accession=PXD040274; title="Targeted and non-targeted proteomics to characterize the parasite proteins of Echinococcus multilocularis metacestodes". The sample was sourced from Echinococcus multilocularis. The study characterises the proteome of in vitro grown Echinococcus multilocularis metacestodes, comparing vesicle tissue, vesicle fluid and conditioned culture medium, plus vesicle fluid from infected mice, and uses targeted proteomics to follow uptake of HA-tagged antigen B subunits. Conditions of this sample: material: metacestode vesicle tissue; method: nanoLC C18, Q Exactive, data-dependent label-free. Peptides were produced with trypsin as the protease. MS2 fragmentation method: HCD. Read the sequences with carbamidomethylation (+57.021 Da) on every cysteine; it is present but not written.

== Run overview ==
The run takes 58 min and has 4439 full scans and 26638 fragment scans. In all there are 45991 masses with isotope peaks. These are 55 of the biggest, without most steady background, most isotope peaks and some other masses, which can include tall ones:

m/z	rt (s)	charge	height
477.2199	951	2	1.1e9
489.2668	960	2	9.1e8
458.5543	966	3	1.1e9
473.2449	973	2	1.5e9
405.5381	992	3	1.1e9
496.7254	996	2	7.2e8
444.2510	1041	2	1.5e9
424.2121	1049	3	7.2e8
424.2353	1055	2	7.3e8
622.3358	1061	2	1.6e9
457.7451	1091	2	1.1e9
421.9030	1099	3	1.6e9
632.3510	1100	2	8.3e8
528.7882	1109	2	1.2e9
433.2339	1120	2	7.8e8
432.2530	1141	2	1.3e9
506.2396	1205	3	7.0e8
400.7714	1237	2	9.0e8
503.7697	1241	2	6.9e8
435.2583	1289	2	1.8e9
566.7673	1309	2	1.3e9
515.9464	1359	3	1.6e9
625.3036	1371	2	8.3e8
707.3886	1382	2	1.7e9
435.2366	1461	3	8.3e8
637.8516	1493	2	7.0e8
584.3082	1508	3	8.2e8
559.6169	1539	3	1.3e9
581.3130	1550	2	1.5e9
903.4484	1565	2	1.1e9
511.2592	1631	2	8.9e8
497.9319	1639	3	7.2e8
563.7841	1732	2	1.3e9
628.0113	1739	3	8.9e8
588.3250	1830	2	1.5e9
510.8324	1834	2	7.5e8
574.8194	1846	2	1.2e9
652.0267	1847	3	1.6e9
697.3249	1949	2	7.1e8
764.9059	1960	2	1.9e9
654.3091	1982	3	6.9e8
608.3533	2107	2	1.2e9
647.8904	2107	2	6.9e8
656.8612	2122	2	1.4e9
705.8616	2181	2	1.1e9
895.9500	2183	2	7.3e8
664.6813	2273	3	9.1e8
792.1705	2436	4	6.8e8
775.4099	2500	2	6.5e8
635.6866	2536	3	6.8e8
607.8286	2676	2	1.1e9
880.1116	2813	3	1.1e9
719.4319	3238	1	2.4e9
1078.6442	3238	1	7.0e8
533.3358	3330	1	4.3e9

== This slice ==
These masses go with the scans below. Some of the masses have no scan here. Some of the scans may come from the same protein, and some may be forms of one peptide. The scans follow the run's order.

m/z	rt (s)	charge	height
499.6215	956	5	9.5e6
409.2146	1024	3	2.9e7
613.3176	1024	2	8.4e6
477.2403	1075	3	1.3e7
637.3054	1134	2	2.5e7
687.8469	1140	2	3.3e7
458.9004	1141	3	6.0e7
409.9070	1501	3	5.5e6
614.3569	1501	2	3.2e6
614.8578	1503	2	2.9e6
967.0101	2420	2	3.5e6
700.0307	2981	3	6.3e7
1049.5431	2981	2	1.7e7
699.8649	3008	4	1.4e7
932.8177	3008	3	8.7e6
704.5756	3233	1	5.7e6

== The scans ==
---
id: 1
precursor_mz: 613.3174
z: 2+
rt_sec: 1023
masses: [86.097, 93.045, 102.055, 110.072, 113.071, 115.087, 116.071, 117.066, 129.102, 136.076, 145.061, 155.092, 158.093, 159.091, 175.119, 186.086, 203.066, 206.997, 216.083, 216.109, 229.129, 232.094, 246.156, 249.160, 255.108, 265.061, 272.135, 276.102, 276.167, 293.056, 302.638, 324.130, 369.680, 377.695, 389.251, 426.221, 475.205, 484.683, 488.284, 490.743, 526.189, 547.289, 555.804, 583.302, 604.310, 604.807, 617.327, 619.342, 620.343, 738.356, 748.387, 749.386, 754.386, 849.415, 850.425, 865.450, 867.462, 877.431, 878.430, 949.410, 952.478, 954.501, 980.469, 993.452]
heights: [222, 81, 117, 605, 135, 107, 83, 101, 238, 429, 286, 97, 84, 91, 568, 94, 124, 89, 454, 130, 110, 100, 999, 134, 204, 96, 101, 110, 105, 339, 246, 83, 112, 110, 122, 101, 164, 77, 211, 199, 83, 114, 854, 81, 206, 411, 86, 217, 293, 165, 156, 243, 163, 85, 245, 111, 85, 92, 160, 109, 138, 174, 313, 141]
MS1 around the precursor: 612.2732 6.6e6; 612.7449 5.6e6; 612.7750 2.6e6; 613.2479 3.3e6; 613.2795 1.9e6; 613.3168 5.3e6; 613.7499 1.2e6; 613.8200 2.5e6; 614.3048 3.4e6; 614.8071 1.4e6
Ranked matches:
1. DRSLHELEAR	99%
Peak assignments: y1 = 175.119; y2 = 246.156; y4 = 488.284; y5 = 617.327; y6 = 754.386; y6^2+ = 377.695; y7 = 867.462; y8 = 954.501; y9^2+ = 555.804; b2 = 272.135; b6 = 738.356; b6^2+ = 369.680; b7^2+ = 426.221; b8 = 980.469; b8^2+ = 490.743; y1-NH3 = 158.093; y2-NH3 = 229.129; y9-NH3^2+ = 547.289; b2-NH3 = 255.108; a8 = 952.478; parent-H2O^2+ = 604.310; parent-NH3^2+ = 604.807; Imm-L/I = 86.097; Imm-E = 102.055; Imm-H = 110.072
Probably mixed in: SGSDEETELTR/2 at m/z 612.27, with b2 = 145.061; b3 = 232.094; y2 = 276.167; y3 = 389.251; y5 = 619.342; y6 = 748.387; y7 = 877.431

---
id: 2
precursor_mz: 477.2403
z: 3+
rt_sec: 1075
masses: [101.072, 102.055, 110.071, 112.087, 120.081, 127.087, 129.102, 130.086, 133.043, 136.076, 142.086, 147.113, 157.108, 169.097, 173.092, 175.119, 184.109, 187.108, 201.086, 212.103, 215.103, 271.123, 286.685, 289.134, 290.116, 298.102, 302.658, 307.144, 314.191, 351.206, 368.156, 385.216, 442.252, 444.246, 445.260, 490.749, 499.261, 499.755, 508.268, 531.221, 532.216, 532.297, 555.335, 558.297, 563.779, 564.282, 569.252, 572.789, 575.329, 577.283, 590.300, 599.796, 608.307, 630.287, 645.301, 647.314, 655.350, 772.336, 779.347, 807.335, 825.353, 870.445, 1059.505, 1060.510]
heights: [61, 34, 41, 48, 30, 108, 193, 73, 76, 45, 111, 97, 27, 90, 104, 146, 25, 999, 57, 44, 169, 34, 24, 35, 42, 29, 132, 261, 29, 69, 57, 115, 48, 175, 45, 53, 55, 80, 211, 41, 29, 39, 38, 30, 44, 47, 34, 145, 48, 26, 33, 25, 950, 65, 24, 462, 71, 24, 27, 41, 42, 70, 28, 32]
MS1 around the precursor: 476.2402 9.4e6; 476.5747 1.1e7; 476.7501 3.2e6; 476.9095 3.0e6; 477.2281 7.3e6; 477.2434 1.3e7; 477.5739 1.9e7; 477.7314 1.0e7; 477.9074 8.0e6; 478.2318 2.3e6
Ranked matches:
1. DVAEQGEELQRR	99%
Peak assignments: y1 = 175.119; y4^2+ = 286.685; y5^2+ = 351.206; y8^2+ = 508.268; y9^2+ = 572.789; y10^2+ = 608.307; b2 = 215.103; y1-H2O = 157.108; y2-NH3 = 314.191; y3-NH3 = 442.252; y4-NH3 = 555.335; y7-NH3 = 870.445; y8-H2O^2+ = 499.261; y8-NH3^2+ = 499.755; y9-H2O^2+ = 563.779; y10-NH3^2+ = 599.796; a2 = 187.108; int. AE-CO = 173.092; int. AE = 201.086; Imm-Q = 101.072; Imm-E = 102.055; Imm-R-NH3 = 112.087; y9-H2O^2+ 13C = 564.282

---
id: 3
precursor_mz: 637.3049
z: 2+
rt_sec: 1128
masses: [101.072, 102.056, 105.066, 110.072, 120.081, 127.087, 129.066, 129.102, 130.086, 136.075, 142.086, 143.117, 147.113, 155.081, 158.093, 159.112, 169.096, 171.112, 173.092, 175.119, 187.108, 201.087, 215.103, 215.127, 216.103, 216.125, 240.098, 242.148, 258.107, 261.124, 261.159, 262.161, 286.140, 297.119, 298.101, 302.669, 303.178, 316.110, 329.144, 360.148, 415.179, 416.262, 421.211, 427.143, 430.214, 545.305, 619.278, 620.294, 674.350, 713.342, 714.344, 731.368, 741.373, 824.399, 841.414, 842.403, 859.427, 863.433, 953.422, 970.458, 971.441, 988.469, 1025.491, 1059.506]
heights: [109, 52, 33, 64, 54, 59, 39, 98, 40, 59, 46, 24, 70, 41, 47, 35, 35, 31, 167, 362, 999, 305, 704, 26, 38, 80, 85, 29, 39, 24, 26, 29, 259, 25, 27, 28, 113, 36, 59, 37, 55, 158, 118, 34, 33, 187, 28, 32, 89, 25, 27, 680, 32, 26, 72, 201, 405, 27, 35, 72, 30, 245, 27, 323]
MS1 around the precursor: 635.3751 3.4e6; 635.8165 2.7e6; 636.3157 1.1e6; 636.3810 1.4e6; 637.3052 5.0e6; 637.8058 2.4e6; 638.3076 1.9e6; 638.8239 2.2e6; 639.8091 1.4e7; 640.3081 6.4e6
Relative to scan 2, the neutral mass is about 156.10 Da lighter. The peaks in common include scan 2's b2 and y1. Moved by the same mass, divided by the ion's charge: scan 2's y8^2+ to 430.214 (y7^2+ here).
Ranked matches:
1. DVAEQGEELQR	99%
Peak assignments: y1 = 175.119; y2 = 303.178; y3 = 416.262; y4 = 545.305; y5 = 674.350; y6 = 731.368; y7 = 859.427; y7^2+ = 430.214; y8 = 988.469; y9 = 1059.506; b2 = 215.103; b3 = 286.140; b4 = 415.179; b9 = 971.441; y1-NH3 = 158.093; y6-NH3 = 714.344; y7-H2O = 841.414; y7-NH3 = 842.403; y7-H2O^2+ = 421.211; y8-H2O = 970.458; b9-H2O = 953.422; a2 = 187.108; int. VA-CO = 143.117; int. VA = 171.112; int. AE-CO = 173.092; int. AE = 201.087; int. EQ-H2O = 240.098; int. LQ = 242.148; int. EQ = 258.107; int. AEQ = 329.144; Imm-Q = 101.072; Imm-E = 102.056

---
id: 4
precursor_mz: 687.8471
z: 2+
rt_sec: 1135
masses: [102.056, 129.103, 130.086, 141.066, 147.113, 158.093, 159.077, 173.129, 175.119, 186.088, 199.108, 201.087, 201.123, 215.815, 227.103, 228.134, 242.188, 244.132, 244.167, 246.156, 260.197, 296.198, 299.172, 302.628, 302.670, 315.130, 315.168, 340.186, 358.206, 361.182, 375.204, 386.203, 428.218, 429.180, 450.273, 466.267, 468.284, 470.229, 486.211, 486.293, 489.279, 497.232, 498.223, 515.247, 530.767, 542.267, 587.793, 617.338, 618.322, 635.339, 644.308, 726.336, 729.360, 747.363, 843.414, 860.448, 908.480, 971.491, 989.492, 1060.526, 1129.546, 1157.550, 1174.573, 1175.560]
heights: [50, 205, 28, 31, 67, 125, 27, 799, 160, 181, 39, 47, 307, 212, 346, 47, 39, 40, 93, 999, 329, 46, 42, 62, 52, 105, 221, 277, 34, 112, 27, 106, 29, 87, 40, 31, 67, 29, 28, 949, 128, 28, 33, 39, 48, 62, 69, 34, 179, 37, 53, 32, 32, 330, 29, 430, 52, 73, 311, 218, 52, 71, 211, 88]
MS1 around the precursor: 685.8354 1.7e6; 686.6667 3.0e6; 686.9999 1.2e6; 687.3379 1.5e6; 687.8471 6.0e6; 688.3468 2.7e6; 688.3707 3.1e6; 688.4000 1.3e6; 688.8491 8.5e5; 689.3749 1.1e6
Ranked matches:
1. SLNAELEEKDAR	99%
Peak assignments: y1 = 175.119; y2 = 246.156; y3 = 361.182; y4 = 489.279; y5 = 618.322; y6 = 747.363; y7 = 860.448; y8 = 989.492; y9 = 1060.526; y9^2+ = 530.767; y10 = 1174.573; y10^2+ = 587.793; b2 = 201.123; b3 = 315.168; b4 = 386.203; b5 = 515.247; b10 = 1129.546; y1-NH3 = 158.093; y6-H2O = 729.360; y7-NH3 = 843.414; y8-H2O = 971.491; y10-NH3 = 1157.550; b5-H2O = 497.232; b5-NH3 = 498.223; a2 = 173.129; a4 = 358.206; int. NA = 186.088; int. AE = 201.087; int. LN = 228.134; int. KD = 244.132; int. LNA = 299.172; int. NAE = 315.130; Imm-E = 102.056

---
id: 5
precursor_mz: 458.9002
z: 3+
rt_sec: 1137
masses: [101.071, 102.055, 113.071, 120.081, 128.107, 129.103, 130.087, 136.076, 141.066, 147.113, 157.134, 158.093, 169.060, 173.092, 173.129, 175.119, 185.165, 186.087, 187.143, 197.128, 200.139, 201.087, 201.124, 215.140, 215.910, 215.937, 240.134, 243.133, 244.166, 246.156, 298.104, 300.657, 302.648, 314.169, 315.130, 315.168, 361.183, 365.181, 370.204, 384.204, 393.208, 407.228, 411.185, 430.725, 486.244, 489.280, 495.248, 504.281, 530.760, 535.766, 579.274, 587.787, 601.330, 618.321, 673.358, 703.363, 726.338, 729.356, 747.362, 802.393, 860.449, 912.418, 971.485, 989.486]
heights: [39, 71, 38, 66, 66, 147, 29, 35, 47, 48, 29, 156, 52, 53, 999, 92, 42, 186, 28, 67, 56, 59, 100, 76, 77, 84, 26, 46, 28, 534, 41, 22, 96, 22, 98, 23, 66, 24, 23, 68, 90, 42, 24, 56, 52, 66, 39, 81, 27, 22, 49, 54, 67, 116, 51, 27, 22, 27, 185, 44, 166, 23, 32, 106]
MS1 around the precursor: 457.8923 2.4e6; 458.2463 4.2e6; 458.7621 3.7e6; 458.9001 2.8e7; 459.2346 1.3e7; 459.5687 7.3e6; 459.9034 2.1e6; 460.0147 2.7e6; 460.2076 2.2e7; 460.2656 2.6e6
Same neutral mass as scan 4, at another charge and at about the same time. Recurring here: that scan's y3, y4, y5, y6, y7, y8, y9^2+ and y10^2+.
Ranked matches:
1. SLNAELEEKDAR	99%
Peak assignments: y1 = 175.119; y2 = 246.156; y3 = 361.183; y4 = 489.280; y5 = 618.321; y6 = 747.362; y7 = 860.449; y7^2+ = 430.725; y8 = 989.486; y8^2+ = 495.248; y9^2+ = 530.760; y10^2+ = 587.787; b2 = 201.124; b3 = 315.168; y1-NH3 = 158.093; y5-H2O^2+ = 300.657; y6-H2O = 729.356; y6-H2O^2+ = 365.181; y8-H2O = 971.485; y8-H2O^2+ = 486.244; y10-NH3^2+ = 579.274; a2 = 173.129; int. AE-CO = 173.092; int. NA = 186.087; int. AE = 201.087; int. EL-CO = 215.140; int. EL = 243.133; int. AEL = 314.169; int. NAE = 315.130; Imm-E = 102.055

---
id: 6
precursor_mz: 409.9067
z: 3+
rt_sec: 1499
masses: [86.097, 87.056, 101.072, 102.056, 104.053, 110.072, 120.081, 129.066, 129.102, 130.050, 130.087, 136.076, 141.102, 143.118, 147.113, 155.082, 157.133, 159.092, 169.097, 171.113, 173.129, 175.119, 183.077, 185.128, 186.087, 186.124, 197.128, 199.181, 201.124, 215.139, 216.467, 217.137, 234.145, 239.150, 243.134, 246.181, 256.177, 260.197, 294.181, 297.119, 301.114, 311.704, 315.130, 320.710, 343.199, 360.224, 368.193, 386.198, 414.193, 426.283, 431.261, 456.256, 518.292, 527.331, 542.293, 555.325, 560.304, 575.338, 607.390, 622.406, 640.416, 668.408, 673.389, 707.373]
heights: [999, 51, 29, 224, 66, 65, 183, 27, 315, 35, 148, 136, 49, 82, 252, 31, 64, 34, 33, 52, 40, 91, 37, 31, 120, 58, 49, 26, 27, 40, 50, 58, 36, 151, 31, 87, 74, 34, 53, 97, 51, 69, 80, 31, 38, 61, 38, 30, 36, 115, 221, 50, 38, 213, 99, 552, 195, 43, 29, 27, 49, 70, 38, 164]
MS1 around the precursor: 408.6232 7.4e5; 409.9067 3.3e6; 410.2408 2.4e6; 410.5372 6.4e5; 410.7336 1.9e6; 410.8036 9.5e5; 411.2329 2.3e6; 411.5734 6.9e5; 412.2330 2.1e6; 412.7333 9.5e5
Ranked matches:
1. VRLGELEANVK	99%
Peak assignments: y1 = 147.113; y2 = 246.181; y3 = 360.224; y4 = 431.261; y5 = 560.304; y6 = 673.389; b2 = 256.177; b4 = 426.283; b5 = 555.325; b6 = 668.408; y1-H2O = 129.102; y1-NH3 = 130.087; y3-NH3 = 343.199; y5-H2O = 542.293; b2-NH3 = 239.150; a5 = 527.331; a6 = 640.416; int. LG-CO = 143.118; int. LG = 171.113; int. AN = 186.087; int. EL-CO = 215.139; int. EL = 243.134; int. EAN-H2O = 297.119; int. EAN = 315.130; int. RLGE = 456.256; Imm-L/I = 86.097; Imm-N = 87.056; Imm-E = 102.056

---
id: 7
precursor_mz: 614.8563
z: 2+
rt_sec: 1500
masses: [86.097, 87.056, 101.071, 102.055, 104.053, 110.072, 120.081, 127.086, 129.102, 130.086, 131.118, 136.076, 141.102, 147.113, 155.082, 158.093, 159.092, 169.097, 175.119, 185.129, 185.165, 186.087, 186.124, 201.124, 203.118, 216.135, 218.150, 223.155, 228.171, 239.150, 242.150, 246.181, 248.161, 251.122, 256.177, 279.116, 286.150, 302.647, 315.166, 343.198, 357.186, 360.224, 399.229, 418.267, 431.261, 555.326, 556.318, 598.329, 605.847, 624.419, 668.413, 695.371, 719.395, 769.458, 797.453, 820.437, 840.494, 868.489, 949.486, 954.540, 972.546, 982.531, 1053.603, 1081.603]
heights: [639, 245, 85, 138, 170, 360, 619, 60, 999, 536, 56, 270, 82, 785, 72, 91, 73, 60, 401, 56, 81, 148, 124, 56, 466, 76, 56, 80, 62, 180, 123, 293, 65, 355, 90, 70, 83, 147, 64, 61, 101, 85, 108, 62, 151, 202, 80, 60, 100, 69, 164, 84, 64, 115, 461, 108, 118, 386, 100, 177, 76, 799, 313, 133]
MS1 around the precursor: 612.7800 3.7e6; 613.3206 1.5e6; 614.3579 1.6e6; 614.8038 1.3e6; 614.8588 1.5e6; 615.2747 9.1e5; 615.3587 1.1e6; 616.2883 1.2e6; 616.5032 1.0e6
Ranked matches:
1. VRLGELEANVK as its M+1 isotope	99%
Peak assignments: y1 = 147.113; y2 = 246.181; y3 = 360.224; y4 = 431.261; y9 = 972.546; b2 = 256.177; b5 = 555.326; b6 = 668.413; b7 = 797.453; b7^2+ = 399.229; b8 = 868.489; b9 = 982.531; b10 = 1081.603; y1-H2O = 129.102; y1-NH3 = 130.086; y2-H2O = 228.171; y3-NH3 = 343.198; b2-NH3 = 239.150; a7 = 769.458; a8 = 840.494; a9 = 954.540; a10 = 1053.603; parent-NH3^2+ = 605.847; int. AN-CO = 158.093; int. AN = 186.087; Imm-L/I = 86.097; Imm-N = 87.056; Imm-E = 102.055

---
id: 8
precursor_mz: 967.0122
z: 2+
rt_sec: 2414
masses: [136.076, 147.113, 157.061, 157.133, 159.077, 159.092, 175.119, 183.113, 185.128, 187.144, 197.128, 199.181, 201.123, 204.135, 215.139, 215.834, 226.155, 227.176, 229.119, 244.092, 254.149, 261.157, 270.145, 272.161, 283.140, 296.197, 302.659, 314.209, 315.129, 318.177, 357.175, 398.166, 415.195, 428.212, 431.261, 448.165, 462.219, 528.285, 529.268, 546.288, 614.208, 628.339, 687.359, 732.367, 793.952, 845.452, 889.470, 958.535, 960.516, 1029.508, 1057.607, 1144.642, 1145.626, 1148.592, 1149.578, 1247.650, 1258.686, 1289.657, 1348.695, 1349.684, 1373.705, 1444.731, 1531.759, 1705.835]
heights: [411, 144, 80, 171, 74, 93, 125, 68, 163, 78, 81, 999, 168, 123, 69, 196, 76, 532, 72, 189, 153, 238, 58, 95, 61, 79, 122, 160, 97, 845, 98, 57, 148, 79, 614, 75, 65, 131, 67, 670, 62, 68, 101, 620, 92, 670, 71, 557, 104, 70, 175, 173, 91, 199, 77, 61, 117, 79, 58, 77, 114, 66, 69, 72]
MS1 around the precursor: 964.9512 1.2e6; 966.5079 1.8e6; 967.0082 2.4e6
Ranked matches:
1. LISSSADNSVILWDIGGGK as its M+1 isotope	90%
Peak assignments: y1 = 147.113; y2 = 204.135; y3 = 261.157; y4 = 318.177; y5 = 431.261; y6 = 546.288; y7 = 732.367; y8 = 845.452; y9 = 958.535; y10 = 1057.607; y11 = 1144.642; y12 = 1258.686; y13 = 1373.705; y13^2+ = 687.359; y14 = 1444.731; y15 = 1531.759; y17 = 1705.835; b2 = 227.176; b3 = 314.209; y6-H2O = 528.285; y6-NH3 = 529.268; b3-H2O = 296.197; a2 = 199.181; int. SA = 159.077; int. IS-H2O = 183.113; int. IS = 201.123; int. DI = 229.119; int. LWD = 415.195; Imm-W = 159.092

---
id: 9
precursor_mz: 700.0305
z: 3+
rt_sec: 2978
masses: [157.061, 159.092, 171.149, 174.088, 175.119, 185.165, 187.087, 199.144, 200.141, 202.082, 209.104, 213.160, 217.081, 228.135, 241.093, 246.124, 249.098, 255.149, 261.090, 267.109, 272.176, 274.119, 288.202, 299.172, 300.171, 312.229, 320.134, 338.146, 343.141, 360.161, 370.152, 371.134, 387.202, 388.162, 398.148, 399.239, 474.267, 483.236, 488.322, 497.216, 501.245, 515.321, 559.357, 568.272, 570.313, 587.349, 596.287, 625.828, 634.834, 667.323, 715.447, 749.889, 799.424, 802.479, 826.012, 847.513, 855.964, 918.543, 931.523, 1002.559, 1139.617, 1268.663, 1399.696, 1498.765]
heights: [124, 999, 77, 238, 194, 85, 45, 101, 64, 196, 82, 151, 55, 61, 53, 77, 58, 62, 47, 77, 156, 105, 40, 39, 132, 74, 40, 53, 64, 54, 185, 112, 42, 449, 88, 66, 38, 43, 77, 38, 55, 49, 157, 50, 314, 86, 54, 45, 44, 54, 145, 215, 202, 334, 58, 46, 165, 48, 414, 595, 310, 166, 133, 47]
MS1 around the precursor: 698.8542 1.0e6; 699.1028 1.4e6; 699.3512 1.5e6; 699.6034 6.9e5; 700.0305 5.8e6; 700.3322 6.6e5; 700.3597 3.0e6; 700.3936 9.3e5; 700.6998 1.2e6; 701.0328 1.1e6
Ranked matches:
1. NSWLVVMEHAESGVASLLR	99%
Peak assignments: y1 = 175.119; y2 = 288.202; y4 = 488.322; y5 = 559.357; y7 = 715.447; y8 = 802.479; y9 = 931.523; y10 = 1002.559; y11 = 1139.617; y11^2+ = 570.313; y12 = 1268.663; y12^2+ = 634.834; y13 = 1399.696; y14 = 1498.765; y14^2+ = 749.889; y15^2+ = 799.424; y16^2+ = 855.964; b2 = 202.082; b3 = 388.162; b4 = 501.245; y12-H2O^2+ = 625.828; b3-H2O = 370.152; b3-NH3 = 371.134; b4-H2O = 483.236; a2 = 174.088; int. VV-CO = 171.149; int. LV-CO = 185.165; int. VV = 199.144; int. HA = 209.104; int. LV = 213.160; int. ES = 217.081; int. GVA = 228.135; int. SW-CO = 246.124; int. EH-H2O = 249.098; int. ME = 261.090; int. EH = 267.109; int. WL-CO = 272.176; int. SW = 274.119; int. WL = 300.171; int. LVV = 312.229; int. EHA-H2O = 320.134; int. EHA = 338.146; int. VME = 360.161; int. SWL = 387.202; int. MEH = 398.148; int. WLV = 399.239; int. VMEH = 497.216; Imm-W = 159.092

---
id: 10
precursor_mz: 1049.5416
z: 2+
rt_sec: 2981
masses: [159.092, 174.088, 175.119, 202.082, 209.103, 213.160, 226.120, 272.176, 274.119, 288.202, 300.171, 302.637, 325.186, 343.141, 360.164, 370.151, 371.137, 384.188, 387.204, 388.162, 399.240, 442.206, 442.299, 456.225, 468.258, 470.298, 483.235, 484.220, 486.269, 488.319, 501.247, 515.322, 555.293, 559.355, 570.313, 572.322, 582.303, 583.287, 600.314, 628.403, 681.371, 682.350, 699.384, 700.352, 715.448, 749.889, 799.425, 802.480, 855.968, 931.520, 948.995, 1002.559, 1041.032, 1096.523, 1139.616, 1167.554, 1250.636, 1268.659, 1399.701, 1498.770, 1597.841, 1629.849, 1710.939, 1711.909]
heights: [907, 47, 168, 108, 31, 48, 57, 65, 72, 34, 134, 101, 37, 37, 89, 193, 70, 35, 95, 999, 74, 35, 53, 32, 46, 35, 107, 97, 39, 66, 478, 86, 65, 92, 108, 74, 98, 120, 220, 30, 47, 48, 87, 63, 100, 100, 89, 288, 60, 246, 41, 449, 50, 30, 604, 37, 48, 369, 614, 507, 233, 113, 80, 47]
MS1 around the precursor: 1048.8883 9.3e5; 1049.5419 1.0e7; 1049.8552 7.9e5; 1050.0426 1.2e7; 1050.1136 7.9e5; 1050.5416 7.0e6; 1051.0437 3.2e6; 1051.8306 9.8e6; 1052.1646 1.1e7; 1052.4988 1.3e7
The same neutral mass as scan 9, in a different charge state and at about the same time. Recurring here: scan 9's y11, y11^2+, y12, y13, y14, y14^2+, y15^2+ and y16^2+.
Ranked matches:
1. NSWLVVMEHAESGVASLLR	99%
Peak assignments: y1 = 175.119; y2 = 288.202; y4 = 488.319; y5 = 559.355; y7 = 715.448; y8 = 802.480; y9 = 931.520; y10 = 1002.559; y11 = 1139.616; y11^2+ = 570.313; y12 = 1268.659; y13 = 1399.701; y13^2+ = 700.352; y14 = 1498.770; y14^2+ = 749.889; y15 = 1597.841; y15^2+ = 799.425; y16 = 1710.939; y16^2+ = 855.968; y17^2+ = 948.995; b2 = 202.082; b3 = 388.162; b4 = 501.247; b5 = 600.314; b6 = 699.384; b9 = 1096.523; b10 = 1167.554; b3-H2O = 370.151; b3-NH3 = 371.137; b4-H2O = 483.235; b4-NH3 = 484.220; b5-H2O = 582.303; b5-NH3 = 583.287; b6-H2O = 681.371; b6-NH3 = 682.350; a2 = 174.088; a3 = 360.164; a5 = 572.322; parent-NH3^2+ = 1041.032; int. HA = 209.103; int. LV = 213.160; int. WL-CO = 272.176; int. SW = 274.119; int. WL = 300.171; int. SWL = 387.204; int. WLV = 399.240; int. SWLV = 486.269; Imm-W = 159.092

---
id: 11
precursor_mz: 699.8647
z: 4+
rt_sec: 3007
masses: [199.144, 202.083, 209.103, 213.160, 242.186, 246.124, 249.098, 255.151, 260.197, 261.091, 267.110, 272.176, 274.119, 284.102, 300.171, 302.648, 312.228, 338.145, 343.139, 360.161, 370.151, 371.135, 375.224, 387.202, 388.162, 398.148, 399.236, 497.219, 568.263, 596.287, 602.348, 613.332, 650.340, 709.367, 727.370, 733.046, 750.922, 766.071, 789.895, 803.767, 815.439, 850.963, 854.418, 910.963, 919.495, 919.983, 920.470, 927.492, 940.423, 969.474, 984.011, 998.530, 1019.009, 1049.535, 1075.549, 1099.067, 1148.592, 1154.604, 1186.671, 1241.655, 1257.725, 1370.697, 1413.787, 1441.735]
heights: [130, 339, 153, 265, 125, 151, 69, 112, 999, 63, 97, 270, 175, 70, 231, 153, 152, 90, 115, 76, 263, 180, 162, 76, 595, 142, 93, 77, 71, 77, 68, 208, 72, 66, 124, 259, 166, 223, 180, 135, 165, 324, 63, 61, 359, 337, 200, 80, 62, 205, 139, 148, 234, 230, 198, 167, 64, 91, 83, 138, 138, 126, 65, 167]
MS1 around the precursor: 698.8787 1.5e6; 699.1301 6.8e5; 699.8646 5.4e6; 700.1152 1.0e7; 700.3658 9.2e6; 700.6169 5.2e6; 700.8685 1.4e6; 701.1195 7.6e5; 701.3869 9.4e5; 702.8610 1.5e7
Compared with scan 9, this peptide measures about 698.36 Da heavier. Shared peaks include that scan's b2 and b3. Moved by the same mass, divided by the ion's charge: that scan's y4 to 1186.671 (y10 here), y5 to 1257.725 (y11 here), y11^2+ to 919.495 (y17^2+ here), y12^2+ to 984.011 (y18^2+ here), y14^2+ to 1099.067 (y20^2+ here).
Ranked matches:
1. NSWLVVMEHAESGVASLLRDQVDLK	99%
Peak assignments: y2 = 260.197; y3 = 375.224; y5 = 602.348; y10 = 1186.671; y11 = 1257.725; y14^2+ = 750.922; y15^2+ = 815.439; y16^2+ = 850.963; y17^2+ = 919.495; y17^3+ = 613.332; y18^2+ = 984.011; y19^2+ = 1049.535; y20^2+ = 1099.067; y20^3+ = 733.046; y21^2+ = 1148.592; y21^3+ = 766.071; y22^3+ = 803.767; b2 = 202.083; b3 = 388.162; y2-H2O = 242.186; b3-H2O = 370.151; b3-NH3 = 371.135; int. VV = 199.144; int. HA = 209.103; int. LV = 213.160; int. SW-CO = 246.124; int. EH-H2O = 249.098; int. ME = 261.091; int. EH = 267.110; int. WL-CO = 272.176; int. SW = 274.119; int. WL = 300.171; int. LVV = 312.228; int. EHA = 338.145; int. VME = 360.161; int. SWL = 387.202; int. MEH = 398.148; int. WLV = 399.236; int. VMEH = 497.219

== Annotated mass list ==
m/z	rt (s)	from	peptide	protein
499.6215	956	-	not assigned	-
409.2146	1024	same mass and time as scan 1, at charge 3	DRSLHELEAR	Expressed protein (A0A068YFT6)
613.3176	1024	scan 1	DRSLHELEAR	Expressed protein (A0A068YFT6)
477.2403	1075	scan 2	DVAEQGEELQRR	Expressed protein (A0A068YFT6)
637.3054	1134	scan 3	DVAEQGEELQR	Expressed protein (A0A068YFT6)
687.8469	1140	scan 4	SLNAELEEKDAR	Expressed protein (A0A068YFT6)
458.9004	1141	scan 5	SLNAELEEKDAR	Expressed protein (A0A068YFT6)
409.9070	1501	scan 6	VRLGELEANVK	Expressed protein (A0A068YFT6)
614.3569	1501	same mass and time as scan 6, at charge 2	VRLGELEANVK	Expressed protein (A0A068YFT6)
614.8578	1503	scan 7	VRLGELEANVK as its M+1 isotope	Expressed protein (A0A068YFT6)
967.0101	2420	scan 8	LISSSADNSVILWDIGGGK as its M+1 isotope	-
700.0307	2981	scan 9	NSWLVVMEHAESGVASLLR	Expressed protein (A0A068YFT6)
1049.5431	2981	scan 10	NSWLVVMEHAESGVASLLR	Expressed protein (A0A068YFT6)
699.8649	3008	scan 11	NSWLVVMEHAESGVASLLRDQVDLK	Expressed protein (A0A068YFT6)
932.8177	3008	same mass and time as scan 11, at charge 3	NSWLVVMEHAESGVASLLRDQVDLK	Expressed protein (A0A068YFT6)
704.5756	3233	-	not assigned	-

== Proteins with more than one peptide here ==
- Scans 1, 2, 3, 4, 5, 6, 7, 9, 10 and 11: 7 peptides of Expressed protein (EmuJ_000990300, A0A068YFT6). These scans cover residues 127-174 and 181-202 of its 395 residues.